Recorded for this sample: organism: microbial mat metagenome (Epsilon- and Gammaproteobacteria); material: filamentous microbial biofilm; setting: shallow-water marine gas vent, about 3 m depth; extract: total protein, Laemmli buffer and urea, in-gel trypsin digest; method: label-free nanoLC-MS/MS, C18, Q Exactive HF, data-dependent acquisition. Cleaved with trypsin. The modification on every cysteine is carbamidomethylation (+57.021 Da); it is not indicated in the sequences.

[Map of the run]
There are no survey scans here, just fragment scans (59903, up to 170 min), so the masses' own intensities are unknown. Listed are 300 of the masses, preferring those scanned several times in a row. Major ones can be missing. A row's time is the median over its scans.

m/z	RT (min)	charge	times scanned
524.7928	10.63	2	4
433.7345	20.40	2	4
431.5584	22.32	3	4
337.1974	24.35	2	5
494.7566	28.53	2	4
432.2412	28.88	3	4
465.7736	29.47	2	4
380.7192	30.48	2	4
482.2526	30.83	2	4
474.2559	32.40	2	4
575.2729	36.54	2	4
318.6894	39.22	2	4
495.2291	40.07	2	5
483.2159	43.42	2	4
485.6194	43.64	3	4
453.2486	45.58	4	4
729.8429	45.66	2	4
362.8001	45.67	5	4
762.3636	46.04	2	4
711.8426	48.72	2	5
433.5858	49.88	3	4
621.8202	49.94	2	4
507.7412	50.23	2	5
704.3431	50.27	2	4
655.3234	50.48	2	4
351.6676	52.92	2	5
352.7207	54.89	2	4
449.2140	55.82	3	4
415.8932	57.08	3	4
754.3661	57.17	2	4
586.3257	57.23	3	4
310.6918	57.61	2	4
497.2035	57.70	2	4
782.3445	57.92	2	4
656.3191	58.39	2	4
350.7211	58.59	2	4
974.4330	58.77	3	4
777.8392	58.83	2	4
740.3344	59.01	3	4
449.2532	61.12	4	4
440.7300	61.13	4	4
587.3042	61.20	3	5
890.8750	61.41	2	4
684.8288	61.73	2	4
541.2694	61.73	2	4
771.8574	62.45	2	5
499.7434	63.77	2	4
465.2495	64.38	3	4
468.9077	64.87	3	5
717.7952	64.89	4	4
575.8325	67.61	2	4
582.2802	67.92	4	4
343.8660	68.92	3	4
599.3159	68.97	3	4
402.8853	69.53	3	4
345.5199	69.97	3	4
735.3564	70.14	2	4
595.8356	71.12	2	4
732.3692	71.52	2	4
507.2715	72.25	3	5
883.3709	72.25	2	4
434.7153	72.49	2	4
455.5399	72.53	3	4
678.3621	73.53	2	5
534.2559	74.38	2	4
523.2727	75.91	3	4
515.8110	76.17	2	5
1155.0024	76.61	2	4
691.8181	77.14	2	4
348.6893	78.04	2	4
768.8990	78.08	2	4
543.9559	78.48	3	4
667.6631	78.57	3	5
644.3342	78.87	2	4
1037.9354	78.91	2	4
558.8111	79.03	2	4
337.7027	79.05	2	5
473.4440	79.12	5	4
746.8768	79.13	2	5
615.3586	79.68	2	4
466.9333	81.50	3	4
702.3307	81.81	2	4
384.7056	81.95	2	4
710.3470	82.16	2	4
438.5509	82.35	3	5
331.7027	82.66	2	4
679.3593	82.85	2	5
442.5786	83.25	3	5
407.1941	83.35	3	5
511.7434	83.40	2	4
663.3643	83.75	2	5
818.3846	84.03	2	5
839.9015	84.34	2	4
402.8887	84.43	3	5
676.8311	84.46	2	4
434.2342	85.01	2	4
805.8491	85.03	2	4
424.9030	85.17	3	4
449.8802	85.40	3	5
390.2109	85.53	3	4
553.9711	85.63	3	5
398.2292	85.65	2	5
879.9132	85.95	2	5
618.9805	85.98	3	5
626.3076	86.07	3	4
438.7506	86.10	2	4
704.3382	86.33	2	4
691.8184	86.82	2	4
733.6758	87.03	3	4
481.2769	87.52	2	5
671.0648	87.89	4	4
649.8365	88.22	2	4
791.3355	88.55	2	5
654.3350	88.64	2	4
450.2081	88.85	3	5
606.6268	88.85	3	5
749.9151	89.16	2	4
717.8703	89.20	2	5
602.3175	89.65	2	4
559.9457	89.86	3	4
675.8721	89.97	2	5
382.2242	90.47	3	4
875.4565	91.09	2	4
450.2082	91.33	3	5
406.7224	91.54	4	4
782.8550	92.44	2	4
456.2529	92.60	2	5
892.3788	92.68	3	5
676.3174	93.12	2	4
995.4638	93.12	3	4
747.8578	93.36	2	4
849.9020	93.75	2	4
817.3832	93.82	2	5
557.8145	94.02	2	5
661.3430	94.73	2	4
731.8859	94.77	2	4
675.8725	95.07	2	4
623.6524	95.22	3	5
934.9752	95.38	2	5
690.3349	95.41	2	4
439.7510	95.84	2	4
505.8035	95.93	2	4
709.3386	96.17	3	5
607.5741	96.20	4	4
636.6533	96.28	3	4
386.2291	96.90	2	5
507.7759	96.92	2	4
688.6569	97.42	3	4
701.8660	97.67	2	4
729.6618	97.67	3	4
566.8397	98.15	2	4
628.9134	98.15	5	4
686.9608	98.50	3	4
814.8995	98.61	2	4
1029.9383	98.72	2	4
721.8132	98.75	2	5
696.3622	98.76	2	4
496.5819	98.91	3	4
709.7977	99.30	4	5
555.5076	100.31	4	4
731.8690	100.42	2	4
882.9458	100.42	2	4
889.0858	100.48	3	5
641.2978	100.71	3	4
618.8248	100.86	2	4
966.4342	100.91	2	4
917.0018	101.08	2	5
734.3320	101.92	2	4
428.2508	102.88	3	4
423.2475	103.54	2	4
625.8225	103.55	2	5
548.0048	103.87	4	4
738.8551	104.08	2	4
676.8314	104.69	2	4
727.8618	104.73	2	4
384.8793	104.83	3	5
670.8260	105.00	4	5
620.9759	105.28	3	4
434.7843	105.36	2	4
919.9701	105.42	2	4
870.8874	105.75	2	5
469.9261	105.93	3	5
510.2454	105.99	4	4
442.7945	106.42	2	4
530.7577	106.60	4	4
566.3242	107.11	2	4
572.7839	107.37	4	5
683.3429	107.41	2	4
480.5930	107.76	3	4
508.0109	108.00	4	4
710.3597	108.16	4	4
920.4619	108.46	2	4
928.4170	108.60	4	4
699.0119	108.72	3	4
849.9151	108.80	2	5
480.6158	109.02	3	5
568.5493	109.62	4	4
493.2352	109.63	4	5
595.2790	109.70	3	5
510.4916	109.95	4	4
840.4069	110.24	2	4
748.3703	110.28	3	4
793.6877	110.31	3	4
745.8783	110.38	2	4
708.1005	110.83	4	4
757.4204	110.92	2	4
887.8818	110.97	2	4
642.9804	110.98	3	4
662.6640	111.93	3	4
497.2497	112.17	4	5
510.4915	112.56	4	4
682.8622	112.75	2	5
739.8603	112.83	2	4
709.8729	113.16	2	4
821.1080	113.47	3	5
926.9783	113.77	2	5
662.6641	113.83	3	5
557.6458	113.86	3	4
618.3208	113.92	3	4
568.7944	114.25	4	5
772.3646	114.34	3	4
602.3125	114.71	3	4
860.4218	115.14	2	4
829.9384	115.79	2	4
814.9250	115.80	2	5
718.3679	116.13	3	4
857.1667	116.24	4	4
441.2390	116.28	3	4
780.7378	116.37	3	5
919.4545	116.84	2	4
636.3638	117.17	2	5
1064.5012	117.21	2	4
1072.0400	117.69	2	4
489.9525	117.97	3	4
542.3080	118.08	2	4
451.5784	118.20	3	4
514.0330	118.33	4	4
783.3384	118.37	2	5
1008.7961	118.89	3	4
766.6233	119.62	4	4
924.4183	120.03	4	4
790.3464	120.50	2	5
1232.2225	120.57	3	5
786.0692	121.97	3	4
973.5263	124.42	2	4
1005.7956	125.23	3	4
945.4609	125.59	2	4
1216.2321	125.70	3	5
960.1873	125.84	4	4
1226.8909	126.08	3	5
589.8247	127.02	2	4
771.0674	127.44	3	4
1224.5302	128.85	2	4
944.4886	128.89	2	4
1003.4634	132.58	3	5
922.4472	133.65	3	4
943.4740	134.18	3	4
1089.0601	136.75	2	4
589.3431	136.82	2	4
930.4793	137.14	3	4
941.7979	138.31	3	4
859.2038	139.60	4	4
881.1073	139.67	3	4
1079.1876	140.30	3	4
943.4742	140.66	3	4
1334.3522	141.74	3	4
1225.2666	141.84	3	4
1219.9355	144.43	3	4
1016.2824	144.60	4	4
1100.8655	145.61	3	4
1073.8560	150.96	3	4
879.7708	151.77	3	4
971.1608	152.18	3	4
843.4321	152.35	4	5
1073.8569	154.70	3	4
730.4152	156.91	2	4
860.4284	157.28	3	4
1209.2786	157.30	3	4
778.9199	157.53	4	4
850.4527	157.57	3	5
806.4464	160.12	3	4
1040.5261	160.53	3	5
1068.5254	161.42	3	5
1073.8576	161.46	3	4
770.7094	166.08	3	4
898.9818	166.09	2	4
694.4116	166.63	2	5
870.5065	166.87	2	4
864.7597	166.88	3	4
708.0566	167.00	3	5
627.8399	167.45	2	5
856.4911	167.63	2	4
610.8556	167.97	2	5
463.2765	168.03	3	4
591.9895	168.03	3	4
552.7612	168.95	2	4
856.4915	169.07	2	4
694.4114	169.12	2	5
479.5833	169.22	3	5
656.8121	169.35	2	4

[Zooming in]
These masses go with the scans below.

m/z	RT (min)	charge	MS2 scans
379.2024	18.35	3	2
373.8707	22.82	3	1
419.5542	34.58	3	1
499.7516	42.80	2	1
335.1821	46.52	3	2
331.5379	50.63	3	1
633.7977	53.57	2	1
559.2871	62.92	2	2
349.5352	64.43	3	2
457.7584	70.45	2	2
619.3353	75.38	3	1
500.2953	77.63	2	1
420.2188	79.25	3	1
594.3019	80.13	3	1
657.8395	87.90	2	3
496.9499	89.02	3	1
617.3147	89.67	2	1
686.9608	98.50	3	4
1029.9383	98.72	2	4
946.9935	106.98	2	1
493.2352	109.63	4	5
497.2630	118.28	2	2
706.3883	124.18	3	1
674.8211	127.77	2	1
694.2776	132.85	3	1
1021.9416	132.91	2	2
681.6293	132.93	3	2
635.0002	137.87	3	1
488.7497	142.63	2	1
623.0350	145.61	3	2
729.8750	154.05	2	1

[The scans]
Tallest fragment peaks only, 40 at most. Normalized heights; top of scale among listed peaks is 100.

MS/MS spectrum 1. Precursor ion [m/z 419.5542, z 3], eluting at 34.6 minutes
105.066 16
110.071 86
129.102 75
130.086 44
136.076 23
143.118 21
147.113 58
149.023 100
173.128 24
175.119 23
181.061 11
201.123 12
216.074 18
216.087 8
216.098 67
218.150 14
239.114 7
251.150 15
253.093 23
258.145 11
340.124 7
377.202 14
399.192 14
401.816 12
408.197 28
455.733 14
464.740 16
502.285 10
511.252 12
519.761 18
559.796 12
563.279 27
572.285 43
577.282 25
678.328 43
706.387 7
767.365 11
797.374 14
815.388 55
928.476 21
Peptide: LSQLHTAETEK
Confidence in the match: very high, 99%
Alternative assignments: n/a
Fragment annotation:
105.066 16 ?
110.071 86 immonium H
129.102 75 y1-H2O
130.086 44 y1-NH3
136.076 23 ?
143.118 21 ?
147.113 58 y1
149.023 100 ?
173.128 24 a2
175.119 23 ?
181.061 11 ?
201.123 12 b2
216.074 18 ?
216.087 8 ?
216.098 67 internal SQ
218.150 14 ?
239.114 7 internal HT
251.150 15 internal LH
253.093 23 ?
258.145 11 y2-H2O
340.124 7 ?
377.202 14 y3
399.192 14 y7-H2O²⁺
401.816 12 ?
408.197 28 y7²⁺
455.733 14 y8-H2O²⁺
464.740 16 y8²⁺
502.285 10 ?
511.252 12 ?
519.761 18 y9-H2O²⁺
559.796 12 ?
563.279 27 y10-H2O²⁺
572.285 43 y10²⁺
577.282 25 y5
678.328 43 y6
706.387 7 ?
767.365 11 ?
797.374 14 y7-H2O
815.388 55 y7
928.476 21 y8

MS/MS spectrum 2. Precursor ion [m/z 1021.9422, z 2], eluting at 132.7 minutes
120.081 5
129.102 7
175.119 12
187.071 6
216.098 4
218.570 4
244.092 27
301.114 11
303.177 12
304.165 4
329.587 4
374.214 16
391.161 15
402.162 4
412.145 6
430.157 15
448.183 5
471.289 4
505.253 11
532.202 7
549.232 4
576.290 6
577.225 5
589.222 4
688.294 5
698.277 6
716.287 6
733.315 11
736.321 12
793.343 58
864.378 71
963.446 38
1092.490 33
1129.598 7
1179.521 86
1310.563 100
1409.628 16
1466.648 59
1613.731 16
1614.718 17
Peptide: GENEFGVMSEVAGCAMAGAR
Confidence in the match: very high, 99%
Alternative assignments: n/a
Fragment annotation:
120.081 5 immonium F
129.102 7 ?
175.119 12 y1
187.071 6 b2
216.098 4 internal EN-CO
218.570 4 ?
244.092 27 internal EN
301.114 11 b3
303.177 12 y3
304.165 4 internal FGV
329.587 4 ?
374.214 16 y4
391.161 15 internal NEF
402.162 4 a4
412.145 6 b4-H2O
430.157 15 b4
448.183 5 internal NEFG
471.289 4 ?
505.253 11 y5
532.202 7 ?
549.232 4 a5
576.290 6 y6
577.225 5 b5
589.222 4 ?
688.294 5 ?
698.277 6 ?
716.287 6 b7-NH3
733.315 11 b7
736.321 12 y7
793.343 58 y8
864.378 71 y9
963.446 38 y10
1092.490 33 y11
1129.598 7 ?
1179.521 86 ?
1310.563 100 y13
1409.628 16 y14
1466.648 59 y15
1613.731 16 y16
1614.718 17 ?

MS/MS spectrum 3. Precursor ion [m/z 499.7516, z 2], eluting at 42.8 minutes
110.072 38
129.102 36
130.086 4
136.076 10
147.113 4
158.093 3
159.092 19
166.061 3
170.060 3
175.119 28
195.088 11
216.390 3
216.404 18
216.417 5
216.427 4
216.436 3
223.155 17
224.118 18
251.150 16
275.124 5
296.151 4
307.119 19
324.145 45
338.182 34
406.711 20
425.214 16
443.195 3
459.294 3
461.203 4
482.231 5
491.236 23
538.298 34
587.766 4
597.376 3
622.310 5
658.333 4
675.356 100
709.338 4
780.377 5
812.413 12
Peptide: WHHISYR
Confidence in the match: very high, 99%
Alternative assignments: n/a
Fragment annotation:
110.072 38 immonium H
129.102 36 ?
130.086 4 ?
136.076 10 immonium Y
147.113 4 ?
158.093 3 y1-NH3
159.092 19 immonium W
166.061 3 ?
170.060 3 ?
175.119 28 y1
195.088 11 ?
216.390 3 ?
216.404 18 ?
216.417 5 ?
216.427 4 ?
216.436 3 ?
223.155 17 internal HI-CO
224.118 18 ?
251.150 16 internal HI
275.124 5 internal HH
296.151 4 a2
307.119 19 ?
324.145 45 b2
338.182 34 y2
406.711 20 y6²⁺
425.214 16 y3
443.195 3 b3-H2O
459.294 3 ?
461.203 4 b3
482.231 5 ?
491.236 23 p-NH3²⁺
538.298 34 y4
587.766 4 ?
597.376 3 ?
622.310 5 ?
658.333 4 y5-NH3
675.356 100 y5
709.338 4 ?
780.377 5 ?
812.413 12 y6

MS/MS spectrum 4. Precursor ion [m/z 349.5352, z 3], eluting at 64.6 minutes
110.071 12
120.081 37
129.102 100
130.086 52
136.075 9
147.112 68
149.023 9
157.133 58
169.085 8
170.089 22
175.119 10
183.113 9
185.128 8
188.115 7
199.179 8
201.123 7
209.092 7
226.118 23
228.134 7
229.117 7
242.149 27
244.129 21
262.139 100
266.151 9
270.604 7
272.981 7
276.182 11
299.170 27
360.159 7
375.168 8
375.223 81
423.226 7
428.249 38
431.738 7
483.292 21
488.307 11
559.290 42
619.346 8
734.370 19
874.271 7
Peptide: AIKDMIIDK
Confidence in the match: very high, 99%
Alternative assignments: n/a
Fragment annotation:
110.071 12 ?
120.081 37 ?
129.102 100 y1-H2O
130.086 52 y1-NH3
136.075 9 ?
147.112 68 y1
149.023 9 ?
157.133 58 a2
169.085 8 ?
170.089 22 ?
175.119 10 ?
183.113 9 ?
185.128 8 b2
188.115 7 y3²⁺
199.179 8 ?
201.123 7 internal ID-CO
209.092 7 ?
226.118 23 ?
228.134 7 ?
229.117 7 internal ID
242.149 27 ?
244.129 21 y2-H2O
262.139 100 y2
266.151 9 ?
270.604 7 ?
272.981 7 ?
276.182 11 ?
299.170 27 ?
360.159 7 internal DMI
375.168 8 internal KDM
375.223 81 y3
423.226 7 y7-NH3²⁺
428.249 38 b4
431.738 7 y7²⁺
483.292 21 ?
488.307 11 y4
559.290 42 b5
619.346 8 y5
734.370 19 y6
874.271 7 ?

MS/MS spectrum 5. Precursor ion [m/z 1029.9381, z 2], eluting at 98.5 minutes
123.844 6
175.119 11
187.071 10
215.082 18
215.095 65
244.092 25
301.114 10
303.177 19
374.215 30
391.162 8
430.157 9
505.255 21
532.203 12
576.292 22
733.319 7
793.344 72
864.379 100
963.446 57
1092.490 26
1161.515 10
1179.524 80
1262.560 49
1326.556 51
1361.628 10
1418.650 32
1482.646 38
Compared with scan 2, the neutral mass is about 15.99 Da heavier. The peaks in common include scan 2's y3, y4, y5, y6, y8, y9, y10 and y11. Moved by the same mass: scan 2's y13 to 1326.556, y15 to 1482.646.
Peptide: GENEFGVM[Oxidation]SEVAGCAMAGAR
Confidence in the match: very high, 99%
Alternative assignments: n/a
Fragment annotation:
123.844 6 ?
175.119 11 y1
187.071 10 b2
215.082 18 ?
215.095 65 ?
244.092 25 internal EN
301.114 10 b3
303.177 19 y3
374.215 30 y4
391.162 8 internal NEF
430.157 9 b4
505.255 21 y5
532.203 12 ?
576.292 22 y6
733.319 7 b7
793.344 72 y8
864.379 100 y9
963.446 57 y10
1092.490 26 y11
1161.515 10 y12-H2O
1179.524 80 y12
1262.560 49 y13-CH4SO
1326.556 51 y13
1361.628 10 y14-CH4SO
1418.650 32 y15-CH4SO
1482.646 38 y15

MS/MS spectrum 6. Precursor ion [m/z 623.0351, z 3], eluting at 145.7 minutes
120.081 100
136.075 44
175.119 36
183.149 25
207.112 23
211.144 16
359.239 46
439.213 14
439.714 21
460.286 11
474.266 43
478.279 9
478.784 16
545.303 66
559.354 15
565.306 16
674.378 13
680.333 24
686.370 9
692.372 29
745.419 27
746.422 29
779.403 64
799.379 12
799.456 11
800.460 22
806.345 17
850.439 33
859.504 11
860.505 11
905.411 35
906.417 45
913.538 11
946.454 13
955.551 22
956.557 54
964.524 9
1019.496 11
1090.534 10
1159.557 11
Peptide: DKLISEIIPLADVAITR
Confidence in the match: high, 90%
Alternative assignments: n/a
Fragment annotation:
120.081 100 ?
136.075 44 ?
175.119 36 y1
183.149 25 ?
207.112 23 ?
211.144 16 ?
359.239 46 ?
439.213 14 ?
439.714 21 ?
460.286 11 y4
474.266 43 ?
478.279 9 y9²⁺
478.784 16 ?
545.303 66 ?
559.354 15 y5
565.306 16 ?
674.378 13 y6
680.333 24 ?
686.370 9 b6
692.372 29 ?
745.419 27 y7
746.422 29 ?
779.403 64 ?
799.379 12 ?
799.456 11 b7
800.460 22 ?
806.345 17 ?
850.439 33 ?
859.504 11 ?
860.505 11 ?
905.411 35 ?
906.417 45 ?
913.538 11 ?
946.454 13 ?
955.551 22 y9
956.557 54 ?
964.524 9 ?
1019.496 11 ?
1090.534 10 ?
1159.557 11 ?

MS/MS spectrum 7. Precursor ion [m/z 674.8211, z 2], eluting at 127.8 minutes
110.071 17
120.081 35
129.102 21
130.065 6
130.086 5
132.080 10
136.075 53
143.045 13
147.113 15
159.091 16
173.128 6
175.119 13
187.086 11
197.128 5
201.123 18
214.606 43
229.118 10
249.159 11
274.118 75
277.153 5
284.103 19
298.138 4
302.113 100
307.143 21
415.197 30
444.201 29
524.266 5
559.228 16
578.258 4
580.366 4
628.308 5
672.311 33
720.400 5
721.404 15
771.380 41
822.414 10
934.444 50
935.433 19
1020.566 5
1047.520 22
Peptide: DWLYVLDHCK
Confidence in the match: very high, 99%
Alternative assignments: n/a
Fragment annotation:
110.071 17 immonium H
120.081 35 ?
129.102 21 y1-H2O
130.065 6 ?
130.086 5 y1-NH3
132.080 10 ?
136.075 53 immonium Y
143.045 13 ?
147.113 15 y1
159.091 16 immonium W
173.128 6 ?
175.119 13 ?
187.086 11 ?
197.128 5 ?
201.123 18 internal LD-CO
214.606 43 ?
229.118 10 internal LD
249.159 11 internal LY-CO
274.118 75 a2
277.153 5 internal LY
284.103 19 b2-H2O
298.138 4 ?
302.113 100 b2
307.143 21 y2
415.197 30 b3
444.201 29 y3
524.266 5 y8²⁺
559.228 16 y4
578.258 4 b4
580.366 4 ?
628.308 5 ?
672.311 33 y5
720.400 5 ?
721.404 15 ?
771.380 41 y6
822.414 10 ?
934.444 50 y7
935.433 19 ?
1020.566 5 ?
1047.520 22 y8

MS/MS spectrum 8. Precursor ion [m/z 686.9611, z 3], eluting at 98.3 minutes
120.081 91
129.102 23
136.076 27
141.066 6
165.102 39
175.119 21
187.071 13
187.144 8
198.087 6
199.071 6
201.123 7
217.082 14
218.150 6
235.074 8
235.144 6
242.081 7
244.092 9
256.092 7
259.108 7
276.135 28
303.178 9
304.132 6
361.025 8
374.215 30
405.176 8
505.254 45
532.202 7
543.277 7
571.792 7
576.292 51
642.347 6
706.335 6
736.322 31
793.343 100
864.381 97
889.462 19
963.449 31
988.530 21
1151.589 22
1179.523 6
Same neutral mass as scan 5, in a different charge state and at about the same time. Shared peaks include that scan's y3, y4, y5, y6, y8, y9, y10 and y12.
Peptide: GENEFGVM[Oxidation]SEVAGCAMAGAR
Confidence in the match: very high, 99%
Alternative assignments: n/a
Fragment annotation:
120.081 91 immonium F
129.102 23 ?
136.076 27 ?
141.066 6 ?
165.102 39 ?
175.119 21 y1
187.071 13 b2
187.144 8 ?
198.087 6 ?
199.071 6 internal SE-H2O
201.123 7 ?
217.082 14 internal SE
218.150 6 ?
235.074 8 internal M[Oxidation]S
235.144 6 ?
242.081 7 ?
244.092 9 internal EN
256.092 7 ?
259.108 7 ?
276.135 28 ?
303.178 9 y3
304.132 6 internal GVM[Oxidation]
361.025 8 ?
374.215 30 y4
405.176 8 ?
505.254 45 y5
532.202 7 ?
543.277 7 ?
571.792 7 ?
576.292 51 y6
642.347 6 ?
706.335 6 ?
736.322 31 y7
793.343 100 y8
864.381 97 y9
889.462 19 ?
963.449 31 y10
988.530 21 ?
1151.589 22 ?
1179.523 6 y12

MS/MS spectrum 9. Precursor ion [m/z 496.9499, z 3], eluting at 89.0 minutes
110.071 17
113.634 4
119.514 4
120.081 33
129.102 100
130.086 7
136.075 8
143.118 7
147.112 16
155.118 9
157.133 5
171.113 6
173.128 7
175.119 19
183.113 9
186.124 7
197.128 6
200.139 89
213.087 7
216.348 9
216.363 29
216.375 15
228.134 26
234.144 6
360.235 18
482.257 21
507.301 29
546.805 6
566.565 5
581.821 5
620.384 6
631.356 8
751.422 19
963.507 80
Peptide: NLVAKPDMLFGKR
Confidence in the match: very high, 99%
Alternative assignments: n/a
Fragment annotation:
110.071 17 ?
113.634 4 ?
119.514 4 ?
120.081 33 immonium F
129.102 100 ?
130.086 7 ?
136.075 8 ?
143.118 7 internal VA-CO
147.112 16 ?
155.118 9 ?
157.133 5 ?
171.113 6 internal VA
173.128 7 ?
175.119 19 y1
183.113 9 ?
186.124 7 internal GK
197.128 6 ?
200.139 89 a2
213.087 7 internal PD
216.348 9 ?
216.363 29 ?
216.375 15 ?
228.134 26 b2
234.144 6 ?
360.235 18 y3
482.257 21 y8²⁺
507.301 29 y4
546.805 6 ?
566.565 5 ?
581.821 5 y10²⁺
620.384 6 y5
631.356 8 y11²⁺
751.422 19 y6
963.507 80 y8

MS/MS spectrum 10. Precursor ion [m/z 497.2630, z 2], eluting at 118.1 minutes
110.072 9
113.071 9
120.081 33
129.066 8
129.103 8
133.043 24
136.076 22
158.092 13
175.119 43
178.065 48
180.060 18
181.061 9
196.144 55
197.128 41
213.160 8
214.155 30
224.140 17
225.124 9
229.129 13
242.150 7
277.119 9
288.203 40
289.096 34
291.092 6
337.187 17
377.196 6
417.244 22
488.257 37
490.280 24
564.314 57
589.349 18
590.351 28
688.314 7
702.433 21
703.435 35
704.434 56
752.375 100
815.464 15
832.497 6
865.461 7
Peptide: QLGMFELR
Confidence in the match: very high, 99%
Alternative assignments: n/a
Fragment annotation:
110.072 9 ?
113.071 9 ?
120.081 33 immonium F
129.066 8 ?
129.103 8 ?
133.043 24 ?
136.076 22 ?
158.092 13 y1-NH3
175.119 43 y1
178.065 48 ?
180.060 18 ?
181.061 9 ?
196.144 55 ?
197.128 41 ?
213.160 8 ?
214.155 30 a2
224.140 17 b2-H2O
225.124 9 b2-NH3
229.129 13 ?
242.150 7 b2
277.119 9 internal FE
288.203 40 y2
289.096 34 ?
291.092 6 ?
337.187 17 ?
377.196 6 ?
417.244 22 y3
488.257 37 p-H2O²⁺
490.280 24 ?
564.314 57 y4
589.349 18 ?
590.351 28 ?
688.314 7 b6-H2O
702.433 21 ?
703.435 35 ?
704.434 56 ?
752.375 100 y6
815.464 15 ?
832.497 6 ?
865.461 7 y7

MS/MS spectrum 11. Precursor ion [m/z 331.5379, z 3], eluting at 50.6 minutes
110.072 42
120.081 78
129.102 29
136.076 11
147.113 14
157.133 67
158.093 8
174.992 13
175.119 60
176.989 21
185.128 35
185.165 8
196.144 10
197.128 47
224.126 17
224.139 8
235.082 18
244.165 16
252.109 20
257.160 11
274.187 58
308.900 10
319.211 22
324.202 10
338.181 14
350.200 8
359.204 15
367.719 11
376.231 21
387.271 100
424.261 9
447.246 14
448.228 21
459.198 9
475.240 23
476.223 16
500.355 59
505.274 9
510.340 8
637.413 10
Peptide: QLNHIIVR
Confidence in the match: very high, 99%
Alternative assignments: n/a
Fragment annotation:
110.072 42 immonium H
120.081 78 ?
129.102 29 ?
136.076 11 ?
147.113 14 ?
157.133 67 ?
158.093 8 y1-NH3
174.992 13 ?
175.119 60 y1
176.989 21 ?
185.128 35 ?
185.165 8 ?
196.144 10 ?
197.128 47 ?
224.126 17 ?
224.139 8 b2-H2O
235.082 18 ?
244.165 16 ?
252.109 20 internal NH
257.160 11 y2-NH3
274.187 58 y2
308.900 10 ?
319.211 22 y5²⁺
324.202 10 ?
338.181 14 b3-H2O
350.200 8 ?
359.204 15 ?
367.719 11 y6-NH3²⁺
376.231 21 y6²⁺
387.271 100 y3
424.261 9 y7-NH3²⁺
447.246 14 ?
448.228 21 ?
459.198 9 ?
475.240 23 b4-H2O
476.223 16 b4-NH3
500.355 59 y4
505.274 9 ?
510.340 8 ?
637.413 10 y5

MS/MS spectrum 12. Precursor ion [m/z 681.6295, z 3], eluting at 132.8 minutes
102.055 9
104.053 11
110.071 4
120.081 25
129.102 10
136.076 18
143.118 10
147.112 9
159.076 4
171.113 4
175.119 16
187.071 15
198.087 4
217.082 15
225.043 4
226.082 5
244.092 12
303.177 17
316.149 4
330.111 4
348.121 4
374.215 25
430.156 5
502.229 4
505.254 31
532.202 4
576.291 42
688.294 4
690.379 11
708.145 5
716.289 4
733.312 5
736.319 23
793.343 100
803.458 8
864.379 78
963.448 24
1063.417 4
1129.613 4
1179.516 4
Same neutral mass as scan 2, at another charge and at about the same time. The peaks in common include that scan's y3, y4, y5, y6, y7, y8, y9 and y10.
Peptide: GENEFGVMSEVAGCAMAGAR
Confidence in the match: very high, 99%
Alternative assignments: n/a
Fragment annotation:
102.055 9 immonium E
104.053 11 immonium M
110.071 4 ?
120.081 25 immonium F
129.102 10 ?
136.076 18 ?
143.118 10 internal VA-CO
147.112 9 ?
159.076 4 a2
171.113 4 internal VA
175.119 16 y1
187.071 15 b2
198.087 4 ?
217.082 15 internal SE
225.043 4 ?
226.082 5 internal EN-H2O
244.092 12 internal EN
303.177 17 y3
316.149 4 internal SEV
330.111 4 internal MSE-H2O
348.121 4 internal MSE
374.215 25 y4
430.156 5 b4
502.229 4 ?
505.254 31 y5
532.202 4 ?
576.291 42 y6
688.294 4 ?
690.379 11 ?
708.145 5 ?
716.289 4 b7-NH3
733.312 5 b7
736.319 23 y7
793.343 100 y8
803.458 8 ?
864.379 78 y9
963.448 24 y10
1063.417 4 ?
1129.613 4 ?
1179.516 4 ?

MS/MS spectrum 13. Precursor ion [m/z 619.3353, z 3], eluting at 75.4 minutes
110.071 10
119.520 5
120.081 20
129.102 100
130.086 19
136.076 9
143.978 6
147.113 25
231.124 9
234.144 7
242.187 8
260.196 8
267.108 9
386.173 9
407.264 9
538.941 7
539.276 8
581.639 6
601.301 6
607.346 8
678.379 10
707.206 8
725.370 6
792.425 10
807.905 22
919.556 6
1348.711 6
Peptide: LKHEGKEELNAAQ[Deamidated]FLK
Confidence in the match: high, 95%
Alternative assignments: n/a
Fragment annotation:
110.071 10 immonium H
119.520 5 ?
120.081 20 immonium F
129.102 100 y1-H2O
130.086 19 y1-NH3
136.076 9 ?
143.978 6 ?
147.113 25 y1
231.124 9 ?
234.144 7 ?
242.187 8 b2
260.196 8 y2
267.108 9 internal HE
386.173 9 ?
407.264 9 y3
538.941 7 y14³⁺
539.276 8 y14³⁺ isotope
581.639 6 y15³⁺
601.301 6 ?
607.346 8 y5
678.379 10 y6
707.206 8 ?
725.370 6 b13²⁺
792.425 10 y7
807.905 22 y14²⁺
919.556 6 ?
1348.711 6 y12

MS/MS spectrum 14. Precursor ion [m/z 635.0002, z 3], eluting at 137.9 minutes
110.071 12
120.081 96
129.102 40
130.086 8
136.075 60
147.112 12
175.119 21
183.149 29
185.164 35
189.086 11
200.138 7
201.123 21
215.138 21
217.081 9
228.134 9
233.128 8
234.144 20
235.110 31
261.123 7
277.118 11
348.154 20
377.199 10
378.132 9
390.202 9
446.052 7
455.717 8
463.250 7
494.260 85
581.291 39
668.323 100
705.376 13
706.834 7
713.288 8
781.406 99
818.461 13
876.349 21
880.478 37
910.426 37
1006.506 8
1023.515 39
Peptide: YDKNLFELVISSPYSK
Confidence in the match: very high, 99%
Alternative assignments: n/a
Fragment annotation:
110.071 12 ?
120.081 96 immonium F
129.102 40 y1-H2O
130.086 8 y1-NH3
136.075 60 immonium Y
147.112 12 y1
175.119 21 ?
183.149 29 ?
185.164 35 ?
189.086 11 ?
200.138 7 internal NL-CO
201.123 21 internal IS
215.138 21 ?
217.081 9 ?
228.134 9 internal NL
233.128 8 ?
234.144 20 y2
235.110 31 ?
261.123 7 b4²⁺
277.118 11 internal FE
348.154 20 internal SPY
377.199 10 ?
378.132 9 ?
390.202 9 internal LFE
446.052 7 ?
455.717 8 b7²⁺
463.250 7 ?
494.260 85 y4
581.291 39 y5
668.323 100 y6
705.376 13 b12²⁺
706.834 7 ?
713.288 8 ?
781.406 99 y7
818.461 13 ?
876.349 21 ?
880.478 37 y8
910.426 37 b7
1006.506 8 ?
1023.515 39 b8

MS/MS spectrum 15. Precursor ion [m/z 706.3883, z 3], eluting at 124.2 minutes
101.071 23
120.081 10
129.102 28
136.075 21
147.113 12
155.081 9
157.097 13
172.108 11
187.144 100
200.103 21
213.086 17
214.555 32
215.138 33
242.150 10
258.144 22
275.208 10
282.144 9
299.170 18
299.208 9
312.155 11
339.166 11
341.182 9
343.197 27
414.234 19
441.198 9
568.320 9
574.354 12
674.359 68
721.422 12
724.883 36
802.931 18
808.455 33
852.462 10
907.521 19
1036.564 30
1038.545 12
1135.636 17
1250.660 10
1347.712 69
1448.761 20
Peptide: TIQAVGVTPDVEVSFGEIKK
Confidence in the match: very high, 99%
Alternative assignments: n/a
Fragment annotation:
101.071 23 immonium Q
120.081 10 immonium F
129.102 28 y1-H2O
136.075 21 ?
147.113 12 y1
155.081 9 ?
157.097 13 internal VG
172.108 11 internal QA-CO
187.144 100 a2
200.103 21 internal QA
213.086 17 internal PD
214.555 32 ?
215.138 33 b2
242.150 10 internal IQ
258.144 22 internal GVT
275.208 10 y2
282.144 9 ?
299.170 18 internal QAV
299.208 9 ?
312.155 11 internal PDV
339.166 11 ?
341.182 9 ?
343.197 27 b3
414.234 19 b4
441.198 9 internal PDVE
568.320 9 y10²⁺
574.354 12 y5
674.359 68 y12²⁺
721.422 12 y6
724.883 36 y13²⁺
802.931 18 y15²⁺
808.455 33 y7
852.462 10 y16²⁺
907.521 19 y8
1036.564 30 y9
1038.545 12 ?
1135.636 17 y10
1250.660 10 y11
1347.712 69 y12
1448.761 20 y13

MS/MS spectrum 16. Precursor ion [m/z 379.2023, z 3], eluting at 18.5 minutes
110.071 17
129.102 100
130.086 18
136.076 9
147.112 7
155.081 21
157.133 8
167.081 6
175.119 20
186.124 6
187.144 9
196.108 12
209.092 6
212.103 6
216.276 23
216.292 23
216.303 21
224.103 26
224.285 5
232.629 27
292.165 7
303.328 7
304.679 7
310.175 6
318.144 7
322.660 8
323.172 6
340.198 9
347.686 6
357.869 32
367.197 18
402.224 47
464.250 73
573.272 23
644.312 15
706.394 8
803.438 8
Peptide: M[Oxidation]GKPNKPGYK
Confidence in the match: very high, 99%
Alternative assignments: n/a
Fragment annotation:
110.071 17 ?
129.102 100 y1-H2O
130.086 18 y1-NH3
136.076 9 immonium Y
147.112 7 y1
155.081 21 ?
157.133 8 ?
167.081 6 b3²⁺
175.119 20 ?
186.124 6 ?
187.144 9 ?
196.108 12 ?
209.092 6 ?
212.103 6 ?
216.276 23 ?
216.292 23 ?
216.303 21 ?
224.103 26 ?
224.285 5 ?
232.629 27 y4²⁺
292.165 7 y2-H2O
303.328 7 ?
304.679 7 ?
310.175 6 y2
318.144 7 internal PGY
322.660 8 ?
323.172 6 ?
340.198 9 internal KPN
347.686 6 ?
357.869 32 p-CH4SO³⁺
367.197 18 y3
402.224 47 y7²⁺
464.250 73 y4
573.272 23 ?
644.312 15 ?
706.394 8 y6
803.438 8 y7

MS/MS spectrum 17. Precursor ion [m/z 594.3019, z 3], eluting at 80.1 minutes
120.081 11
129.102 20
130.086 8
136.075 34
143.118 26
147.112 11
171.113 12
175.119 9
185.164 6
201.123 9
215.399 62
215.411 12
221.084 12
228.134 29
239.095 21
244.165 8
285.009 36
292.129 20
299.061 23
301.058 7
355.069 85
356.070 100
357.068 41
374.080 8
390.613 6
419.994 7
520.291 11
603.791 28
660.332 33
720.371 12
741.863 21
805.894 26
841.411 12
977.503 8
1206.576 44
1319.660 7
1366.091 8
Peptide: VAGAYLGGDEKAEMLTR
Confidence in the match: very high, 99%
Alternative assignments: n/a
Fragment annotation:
120.081 11 ?
129.102 20 ?
130.086 8 ?
136.075 34 immonium Y
143.118 26 a2
147.112 11 ?
171.113 12 b2
175.119 9 y1
185.164 6 ?
201.123 9 ?
215.399 62 ?
215.411 12 ?
221.084 12 ?
228.134 29 b3
239.095 21 ?
244.165 8 ?
285.009 36 ?
292.129 20 internal GAY
299.061 23 ?
301.058 7 ?
355.069 85 ?
356.070 100 ?
357.068 41 ?
374.080 8 ?
390.613 6 ?
419.994 7 ?
520.291 11 y4
603.791 28 y11²⁺
660.332 33 y12²⁺
720.371 12 y6
741.863 21 y13²⁺
805.894 26 y15²⁺
841.411 12 y16²⁺
977.503 8 y8
1206.576 44 y11
1319.660 7 y12
1366.091 8 ?

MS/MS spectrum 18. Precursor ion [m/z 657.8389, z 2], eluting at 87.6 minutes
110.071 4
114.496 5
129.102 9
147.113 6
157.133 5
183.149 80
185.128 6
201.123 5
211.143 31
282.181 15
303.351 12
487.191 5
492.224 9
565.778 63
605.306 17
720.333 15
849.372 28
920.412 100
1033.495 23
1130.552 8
Peptide: LAPIAEDLGCGAK
Confidence in the match: very high, 99%
Alternative assignments: n/a
Fragment annotation:
110.071 4 ?
114.496 5 ?
129.102 9 y1-H2O
147.113 6 y1
157.133 5 a2
183.149 80 internal PI-CO
185.128 6 b2
201.123 5 y2-NH3
211.143 31 internal PI
282.181 15 b3
303.351 12 ?
487.191 5 ?
492.224 9 y5
565.778 63 y11²⁺
605.306 17 y6
720.333 15 y7
849.372 28 y8
920.412 100 y9
1033.495 23 y10
1130.552 8 y11

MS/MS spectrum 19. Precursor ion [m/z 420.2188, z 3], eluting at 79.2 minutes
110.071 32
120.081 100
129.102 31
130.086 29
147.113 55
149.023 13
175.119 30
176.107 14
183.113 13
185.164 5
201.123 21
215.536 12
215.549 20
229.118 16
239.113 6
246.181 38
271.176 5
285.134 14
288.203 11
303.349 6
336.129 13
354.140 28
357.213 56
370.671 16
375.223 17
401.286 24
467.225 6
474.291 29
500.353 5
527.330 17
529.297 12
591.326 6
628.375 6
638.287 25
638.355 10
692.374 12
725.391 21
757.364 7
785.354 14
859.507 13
Peptide: DTHIGNFVEVK
Confidence in the match: very high, 99%
Alternative assignments: n/a
Fragment annotation:
110.071 32 immonium H
120.081 100 immonium F
129.102 31 y1-H2O
130.086 29 y1-NH3
147.113 55 y1
149.023 13 ?
175.119 30 ?
176.107 14 ?
183.113 13 ?
185.164 5 ?
201.123 21 internal VE-CO
215.536 12 ?
215.549 20 ?
229.118 16 internal VE
239.113 6 internal TH
246.181 38 y2
271.176 5 ?
285.134 14 ?
288.203 11 ?
303.349 6 ?
336.129 13 b3-H2O
354.140 28 b3
357.213 56 y3-H2O
370.671 16 ?
375.223 17 y3
401.286 24 ?
467.225 6 b4
474.291 29 y4
500.353 5 ?
527.330 17 ?
529.297 12 ?
591.326 6 ?
628.375 6 ?
638.287 25 b6
638.355 10 ?
692.374 12 ?
725.391 21 ?
757.364 7 a7
785.354 14 b7
859.507 13 ?

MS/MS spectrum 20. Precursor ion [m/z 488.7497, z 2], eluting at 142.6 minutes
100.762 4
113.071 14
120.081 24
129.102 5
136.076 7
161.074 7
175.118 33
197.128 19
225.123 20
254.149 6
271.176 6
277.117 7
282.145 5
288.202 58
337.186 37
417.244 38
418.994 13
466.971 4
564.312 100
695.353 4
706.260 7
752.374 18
Relative to scan 10, the neutral mass is about 17.03 Da lighter. Recurring here: that scan's y1, y2, y3, y4 and y6. Shifted by that mass: that scan's b2 to 225.123.
Peptide: [Gln->pyro-Glu]-QLGMFELR
Confidence in the match: very high, 99%
Alternative assignments: n/a
Fragment annotation:
100.762 4 ?
113.071 14 ?
120.081 24 immonium F
129.102 5 ?
136.076 7 ?
161.074 7 ?
175.118 33 y1
197.128 19 a2
225.123 20 b2
254.149 6 a3
271.176 6 y2-NH3
277.117 7 internal FE
282.145 5 b3
288.202 58 y2
337.186 37 ?
417.244 38 y3
418.994 13 ?
466.971 4 ?
564.312 100 y4
695.353 4 y5
706.260 7 ?
752.374 18 y6

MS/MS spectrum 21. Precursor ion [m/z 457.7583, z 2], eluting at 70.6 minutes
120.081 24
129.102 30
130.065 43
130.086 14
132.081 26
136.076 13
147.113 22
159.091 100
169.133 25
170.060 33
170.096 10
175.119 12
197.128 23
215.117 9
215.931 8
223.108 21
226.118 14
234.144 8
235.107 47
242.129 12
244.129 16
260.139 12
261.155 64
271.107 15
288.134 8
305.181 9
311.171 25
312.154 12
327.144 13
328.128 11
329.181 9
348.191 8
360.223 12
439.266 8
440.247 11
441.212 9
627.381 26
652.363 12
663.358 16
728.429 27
Peptide: WTGIPVNK
Confidence in the match: very high, 99%
Alternative assignments: n/a
Fragment annotation:
120.081 24 ?
129.102 30 y1-H2O
130.065 43 ?
130.086 14 y1-NH3
132.081 26 ?
136.076 13 ?
147.113 22 y1
159.091 100 immonium W
169.133 25 ?
170.060 33 ?
170.096 10 ?
175.119 12 ?
197.128 23 ?
215.117 9 ?
215.931 8 ?
223.108 21 ?
226.118 14 ?
234.144 8 ?
235.107 47 ?
242.129 12 ?
244.129 16 y2-NH3
260.139 12 a2
261.155 64 y2
271.107 15 ?
288.134 8 b2
305.181 9 ?
311.171 25 internal PVN
312.154 12 ?
327.144 13 b3-H2O
328.128 11 ?
329.181 9 ?
348.191 8 ?
360.223 12 y3
439.266 8 y4-H2O
440.247 11 y4-NH3
441.212 9 ?
627.381 26 y6
652.363 12 ?
663.358 16 ?
728.429 27 y7

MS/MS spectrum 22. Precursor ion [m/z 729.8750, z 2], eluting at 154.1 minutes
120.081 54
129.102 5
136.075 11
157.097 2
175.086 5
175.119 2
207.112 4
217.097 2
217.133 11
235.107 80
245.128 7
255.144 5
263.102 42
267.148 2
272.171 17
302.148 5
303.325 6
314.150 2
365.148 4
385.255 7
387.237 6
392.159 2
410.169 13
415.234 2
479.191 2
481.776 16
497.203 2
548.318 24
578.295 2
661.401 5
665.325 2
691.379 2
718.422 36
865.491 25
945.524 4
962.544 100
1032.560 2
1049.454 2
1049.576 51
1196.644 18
Peptide: DFFSPFGIYLPR
Confidence in the match: very high, 99%
Alternative assignments: n/a
Fragment annotation:
120.081 54 immonium F
129.102 5 ?
136.075 11 immonium Y
157.097 2 ?
175.086 5 ?
175.119 2 y1
207.112 4 ?
217.097 2 ?
217.133 11 internal PF-CO
235.107 80 a2
245.128 7 internal PF
255.144 5 y2-NH3
263.102 42 b2
267.148 2 ?
272.171 17 y2
302.148 5 internal PFG
303.325 6 ?
314.150 2 ?
365.148 4 ?
385.255 7 y3
387.237 6 ?
392.159 2 b3-H2O
410.169 13 b3
415.234 2 internal PFGI
479.191 2 b4-H2O
481.776 16 y8²⁺
497.203 2 b4
548.318 24 y4
578.295 2 internal PFGIY
661.401 5 y5
665.325 2 ?
691.379 2 internal PFGIYL
718.422 36 y6
865.491 25 y7
945.524 4 y8-NH3
962.544 100 y8
1032.560 2 ?
1049.454 2 ?
1049.576 51 y9
1196.644 18 y10

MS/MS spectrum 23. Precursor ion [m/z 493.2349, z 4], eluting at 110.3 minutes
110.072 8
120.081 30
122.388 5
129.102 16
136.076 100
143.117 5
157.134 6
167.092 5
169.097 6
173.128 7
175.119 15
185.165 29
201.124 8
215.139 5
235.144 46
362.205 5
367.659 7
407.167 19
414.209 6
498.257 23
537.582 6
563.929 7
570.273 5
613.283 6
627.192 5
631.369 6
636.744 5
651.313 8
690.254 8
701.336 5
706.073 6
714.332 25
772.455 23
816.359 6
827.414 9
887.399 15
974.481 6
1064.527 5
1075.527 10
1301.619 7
Peptide: not identified

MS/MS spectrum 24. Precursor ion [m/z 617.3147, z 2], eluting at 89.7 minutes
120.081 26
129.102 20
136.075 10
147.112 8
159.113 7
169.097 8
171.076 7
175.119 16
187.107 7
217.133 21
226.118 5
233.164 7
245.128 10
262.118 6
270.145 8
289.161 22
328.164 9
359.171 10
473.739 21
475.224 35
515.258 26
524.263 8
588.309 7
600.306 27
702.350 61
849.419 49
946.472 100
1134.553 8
Peptide: VSTPFNINEGR
Confidence in the match: very high, 99%
Alternative assignments: n/a
Fragment annotation:
120.081 26 immonium F
129.102 20 ?
136.075 10 ?
147.112 8 ?
159.113 7 a2
169.097 8 b2-H2O
171.076 7 ?
175.119 16 y1
187.107 7 b2
217.133 21 internal PF-CO
226.118 5 ?
233.164 7 ?
245.128 10 internal PF
262.118 6 internal FN
270.145 8 b3-H2O
289.161 22 ?
328.164 9 ?
359.171 10 internal PFN
473.739 21 y8²⁺
475.224 35 y4
515.258 26 y9-H2O²⁺
524.263 8 y9²⁺
588.309 7 y5
600.306 27 ?
702.350 61 y6
849.419 49 y7
946.472 100 y8
1134.553 8 y10

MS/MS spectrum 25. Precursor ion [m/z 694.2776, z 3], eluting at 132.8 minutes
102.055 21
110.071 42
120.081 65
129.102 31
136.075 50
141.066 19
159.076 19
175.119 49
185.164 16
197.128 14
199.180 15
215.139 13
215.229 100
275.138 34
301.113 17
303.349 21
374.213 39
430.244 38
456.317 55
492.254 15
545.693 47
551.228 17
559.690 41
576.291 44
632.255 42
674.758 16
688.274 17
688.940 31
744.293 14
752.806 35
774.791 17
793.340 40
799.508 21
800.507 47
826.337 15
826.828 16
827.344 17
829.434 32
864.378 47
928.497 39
Peptide: GENEFGVMSEVAGCAMAGAR with a calcium ion in place of two protons (+37.947 Da) (unlocalised)
Confidence in the match: low, 40%
Alternative assignments: n/a
Fragment annotation:
102.055 21 immonium E
110.071 42 ?
120.081 65 immonium F
129.102 31 ?
136.075 50 ?
141.066 19 ?
159.076 19 a2
175.119 49 y1
185.164 16 ?
197.128 14 ?
199.180 15 ?
215.139 13 ?
215.229 100 ?
275.138 34 ?
301.113 17 b3
303.349 21 ?
374.213 39 y4
430.244 38 ?
456.317 55 ?
492.254 15 ?
545.693 47 ?
551.228 17 ?
559.690 41 ?
576.291 44 y6
632.255 42 y18³⁺
674.758 16 y13²⁺
688.274 17 p-H2O³⁺
688.940 31 ?
744.293 14 y15-NH3²⁺
752.806 35 y15²⁺
774.791 17 ?
793.340 40 y8
799.508 21 ?
800.507 47 ?
826.337 15 y16²⁺
826.828 16 ?
827.344 17 ?
829.434 32 ?
864.378 47 y9
928.497 39 ?

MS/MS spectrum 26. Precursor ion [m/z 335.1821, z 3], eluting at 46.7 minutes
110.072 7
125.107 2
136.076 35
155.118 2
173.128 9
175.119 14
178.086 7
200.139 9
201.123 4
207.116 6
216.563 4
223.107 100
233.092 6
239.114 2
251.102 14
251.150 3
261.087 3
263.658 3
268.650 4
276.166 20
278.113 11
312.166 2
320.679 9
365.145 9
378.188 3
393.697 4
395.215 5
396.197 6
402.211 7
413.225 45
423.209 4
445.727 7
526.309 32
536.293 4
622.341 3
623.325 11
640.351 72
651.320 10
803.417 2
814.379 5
Peptide: LSYNIHTR
Confidence in the match: very high, 99%
Alternative assignments: n/a
Fragment annotation:
110.072 7 immonium H
125.107 2 ?
136.076 35 immonium Y
155.118 2 ?
173.128 9 a2
175.119 14 y1
178.086 7 ?
200.139 9 ?
201.123 4 b2
207.116 6 y3²⁺
216.563 4 ?
223.107 100 internal SY-CO
233.092 6 internal SY-H2O
239.114 2 internal HT
251.102 14 internal SY
251.150 3 internal IH
261.087 3 ?
263.658 3 y4²⁺
268.650 4 ?
276.166 20 y2
278.113 11 internal YN
312.166 2 y5-NH3²⁺
320.679 9 y5²⁺
365.145 9 internal SYN
378.188 3 ?
393.697 4 y6-NH3²⁺
395.215 5 y3-H2O
396.197 6 y3-NH3
402.211 7 y6²⁺
413.225 45 y3
423.209 4 ?
445.727 7 y7²⁺
526.309 32 y4
536.293 4 ?
622.341 3 y5-H2O
623.325 11 y5-NH3
640.351 72 y5
651.320 10 ?
803.417 2 y6
814.379 5 ?

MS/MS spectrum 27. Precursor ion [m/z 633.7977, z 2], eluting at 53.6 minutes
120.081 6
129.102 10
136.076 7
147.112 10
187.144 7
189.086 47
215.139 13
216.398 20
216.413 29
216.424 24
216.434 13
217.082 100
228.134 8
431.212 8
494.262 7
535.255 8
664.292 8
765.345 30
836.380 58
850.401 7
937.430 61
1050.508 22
Peptide: SELTATEQEMK
Confidence in the match: very high, 99%
Alternative assignments: n/a
Fragment annotation:
120.081 6 ?
129.102 10 y1-H2O
136.076 7 ?
147.112 10 y1
187.144 7 internal LT-CO
189.086 47 a2
215.139 13 internal LT
216.398 20 ?
216.413 29 ?
216.424 24 ?
216.434 13 ?
217.082 100 b2
228.134 8 ?
431.212 8 b4
494.262 7 ?
535.255 8 y4
664.292 8 y5
765.345 30 y6
836.380 58 y7
850.401 7 ?
937.430 61 y8
1050.508 22 y9

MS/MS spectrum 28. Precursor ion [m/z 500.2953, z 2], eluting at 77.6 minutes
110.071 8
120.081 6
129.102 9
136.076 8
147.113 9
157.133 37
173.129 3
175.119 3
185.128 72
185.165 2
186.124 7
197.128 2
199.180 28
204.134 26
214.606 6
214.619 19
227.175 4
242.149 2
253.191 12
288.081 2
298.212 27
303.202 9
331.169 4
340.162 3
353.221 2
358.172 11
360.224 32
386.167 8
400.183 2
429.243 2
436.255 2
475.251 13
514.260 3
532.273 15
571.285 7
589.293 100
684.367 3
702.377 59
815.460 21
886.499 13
Peptide: IAIIGGN[Deamidated]GVGK
Confidence in the match: very high, 99%
Alternative assignments: n/a
Fragment annotation:
110.071 8 ?
120.081 6 ?
129.102 9 y1-H2O
136.076 8 ?
147.113 9 y1
157.133 37 a2
173.129 3 ?
175.119 3 ?
185.128 72 b2
185.165 2 ?
186.124 7 y2-H2O
197.128 2 ?
199.180 28 internal II-CO
204.134 26 y2
214.606 6 ?
214.619 19 ?
227.175 4 internal II
242.149 2 ?
253.191 12 ?
288.081 2 ?
298.212 27 b3
303.202 9 y3
331.169 4 ?
340.162 3 ?
353.221 2 ?
358.172 11 ?
360.224 32 y4
386.167 8 ?
400.183 2 ?
429.243 2 ?
436.255 2 ?
475.251 13 y5
514.260 3 ?
532.273 15 y6
571.285 7 ?
589.293 100 y7
684.367 3 ?
702.377 59 y8
815.460 21 y9
886.499 13 y10

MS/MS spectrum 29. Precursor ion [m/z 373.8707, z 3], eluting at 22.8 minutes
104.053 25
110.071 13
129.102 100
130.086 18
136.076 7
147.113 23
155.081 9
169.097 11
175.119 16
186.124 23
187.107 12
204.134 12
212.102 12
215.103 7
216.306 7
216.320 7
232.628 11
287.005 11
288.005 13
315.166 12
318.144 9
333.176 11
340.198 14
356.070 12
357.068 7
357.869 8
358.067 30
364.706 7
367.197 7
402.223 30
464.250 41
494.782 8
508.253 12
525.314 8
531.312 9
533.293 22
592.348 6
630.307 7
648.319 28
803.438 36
Against scan 16, the neutral mass is about 15.99 Da lighter. The peaks in common include scan 16's y1, y3, y4, y4²⁺, y7 and y7²⁺.
Peptide: MGKPNKPGYK
Confidence in the match: very high, 98%
Alternative assignments: n/a
Fragment annotation:
104.053 25 immonium M
110.071 13 ?
129.102 100 y1-H2O
130.086 18 y1-NH3
136.076 7 immonium Y
147.113 23 y1
155.081 9 ?
169.097 11 ?
175.119 16 ?
186.124 23 ?
187.107 12 ?
204.134 12 ?
212.102 12 ?
215.103 7 ?
216.306 7 ?
216.320 7 ?
232.628 11 y4²⁺
287.005 11 ?
288.005 13 ?
315.166 12 ?
318.144 9 internal PGY
333.176 11 ?
340.198 14 internal KPN
356.070 12 ?
357.068 7 ?
357.869 8 ?
358.067 30 ?
364.706 7 ?
367.197 7 y3
402.223 30 y7²⁺
464.250 41 y4
494.782 8 y9²⁺
508.253 12 ?
525.314 8 ?
531.312 9 ?
533.293 22 ?
592.348 6 y5
630.307 7 ?
648.319 28 ?
803.438 36 y7

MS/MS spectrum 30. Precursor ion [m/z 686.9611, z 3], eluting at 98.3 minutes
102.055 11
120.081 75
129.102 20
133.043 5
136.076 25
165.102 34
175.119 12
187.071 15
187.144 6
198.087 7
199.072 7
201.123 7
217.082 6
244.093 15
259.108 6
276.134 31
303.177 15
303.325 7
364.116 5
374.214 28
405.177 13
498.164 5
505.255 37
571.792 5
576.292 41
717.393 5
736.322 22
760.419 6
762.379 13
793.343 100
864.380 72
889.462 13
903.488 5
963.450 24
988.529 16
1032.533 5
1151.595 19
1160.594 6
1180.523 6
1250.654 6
Same precursor as scan 8 and at about the same time. Shared peaks include scan 8's y3, y4, y5, y6, y7, y8, y9 and y10.
Peptide: GENEFGVM[Oxidation]SEVAGCAMAGAR
Confidence in the match: very high, 99%
Alternative assignments: n/a
Fragment annotation:
102.055 11 immonium E
120.081 75 immonium F
129.102 20 ?
133.043 5 immonium C(cam)
136.076 25 ?
165.102 34 ?
175.119 12 y1
187.071 15 b2
187.144 6 ?
198.087 7 ?
199.072 7 internal SE-H2O
201.123 7 ?
217.082 6 internal SE
244.093 15 internal EN
259.108 6 ?
276.134 31 ?
303.177 15 y3
303.325 7 ?
364.116 5 internal M[Oxidation]SE
374.214 28 y4
405.177 13 ?
498.164 5 ?
505.255 37 y5
571.792 5 ?
576.292 41 y6
717.393 5 ?
736.322 22 y7
760.419 6 ?
762.379 13 ?
793.343 100 y8
864.380 72 y9
889.462 13 ?
903.488 5 ?
963.450 24 y10
988.529 16 ?
1032.533 5 ?
1151.595 19 ?
1160.594 6 ?
1180.523 6 ?
1250.654 6 ?
Likely interfering peptide: TIQESVASELAAR (2+, m/z 687.86): y7 717.393, y9 903.488, y10 1032.533, y11 1160.594

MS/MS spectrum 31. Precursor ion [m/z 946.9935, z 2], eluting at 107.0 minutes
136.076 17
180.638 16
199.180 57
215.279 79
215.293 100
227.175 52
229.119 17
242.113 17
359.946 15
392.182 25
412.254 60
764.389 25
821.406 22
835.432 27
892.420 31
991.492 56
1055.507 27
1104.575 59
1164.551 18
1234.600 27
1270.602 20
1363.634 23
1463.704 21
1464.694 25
Peptide: IITTGGGGMIVTDDETLAK picked at isotope +1
Confidence in the match: high, 90%
Alternative assignments: n/a
Fragment annotation:
136.076 17 ?
180.638 16 ?
199.180 57 a2
215.279 79 ?
215.293 100 ?
227.175 52 b2
229.119 17 ?
242.113 17 ?
359.946 15 ?
392.182 25 ?
412.254 60 ?
764.389 25 ?
821.406 22 ?
835.432 27 ?
892.420 31 y8
991.492 56 y9
1055.507 27 ?
1104.575 59 y10
1164.551 18 ?
1234.600 27 ?
1270.602 20 ?
1363.634 23 ?
1463.704 21 y15
1464.694 25 ?

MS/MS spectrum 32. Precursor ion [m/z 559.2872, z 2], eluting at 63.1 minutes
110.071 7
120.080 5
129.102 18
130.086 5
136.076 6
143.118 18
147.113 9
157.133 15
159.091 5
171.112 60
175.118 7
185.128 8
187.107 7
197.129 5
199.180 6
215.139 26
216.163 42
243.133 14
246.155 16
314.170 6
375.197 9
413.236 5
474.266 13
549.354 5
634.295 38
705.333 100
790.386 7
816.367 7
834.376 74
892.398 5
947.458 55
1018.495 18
Peptide: VALEACVEAR
Confidence in the match: very high, 99%
Alternative assignments: n/a
Fragment annotation:
110.071 7 ?
120.080 5 ?
129.102 18 ?
130.086 5 ?
136.076 6 ?
143.118 18 a2
147.113 9 ?
157.133 15 internal AL-CO
159.091 5 ?
171.112 60 b2
175.118 7 y1
185.128 8 internal AL
187.107 7 ?
197.129 5 ?
199.180 6 ?
215.139 26 internal LE-CO
216.163 42 ?
243.133 14 internal LE
246.155 16 y2
314.170 6 internal ALE
375.197 9 y3
413.236 5 b4
474.266 13 y4
549.354 5 ?
634.295 38 y5
705.333 100 y6
790.386 7 ?
816.367 7 y7-H2O
834.376 74 y7
892.398 5 ?
947.458 55 y8
1018.495 18 y9

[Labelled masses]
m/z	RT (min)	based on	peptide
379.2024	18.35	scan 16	M[Oxidation]GKPNKPGYK
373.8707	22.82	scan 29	MGKPNKPGYK
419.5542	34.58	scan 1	LSQLHTAETEK
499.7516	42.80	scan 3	WHHISYR
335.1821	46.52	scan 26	LSYNIHTR
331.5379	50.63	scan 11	QLNHIIVR
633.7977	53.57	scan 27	SELTATEQEMK
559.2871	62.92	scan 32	VALEACVEAR
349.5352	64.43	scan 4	AIKDMIIDK
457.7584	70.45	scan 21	WTGIPVNK
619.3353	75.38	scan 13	LKHEGKEELNAAQ[Deamidated]FLK
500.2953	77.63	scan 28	IAIIGGN[Deamidated]GVGK
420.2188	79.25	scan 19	DTHIGNFVEVK
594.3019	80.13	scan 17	VAGAYLGGDEKAEMLTR
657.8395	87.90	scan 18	LAPIAEDLGCGAK
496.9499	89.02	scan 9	NLVAKPDMLFGKR
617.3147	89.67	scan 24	VSTPFNINEGR
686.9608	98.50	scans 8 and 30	GENEFGVM[Oxidation]SEVAGCAMAGAR
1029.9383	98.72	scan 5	GENEFGVM[Oxidation]SEVAGCAMAGAR
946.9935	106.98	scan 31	IITTGGGGMIVTDDETLAK picked at isotope +1
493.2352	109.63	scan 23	no label
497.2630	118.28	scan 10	QLGMFELR
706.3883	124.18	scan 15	TIQAVGVTPDVEVSFGEIKK
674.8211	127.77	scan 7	DWLYVLDHCK
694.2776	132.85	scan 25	GENEFGVMSEVAGCAMAGAR, carrying a calcium ion in place of two protons (+37.947 Da) at an undetermined site (only a guess)
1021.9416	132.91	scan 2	GENEFGVMSEVAGCAMAGAR
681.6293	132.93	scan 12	GENEFGVMSEVAGCAMAGAR
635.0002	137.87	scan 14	YDKNLFELVISSPYSK
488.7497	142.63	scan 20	[Gln->pyro-Glu]-QLGMFELR
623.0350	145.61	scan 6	DKLISEIIPLADVAITR
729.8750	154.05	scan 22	DFFSPFGIYLPR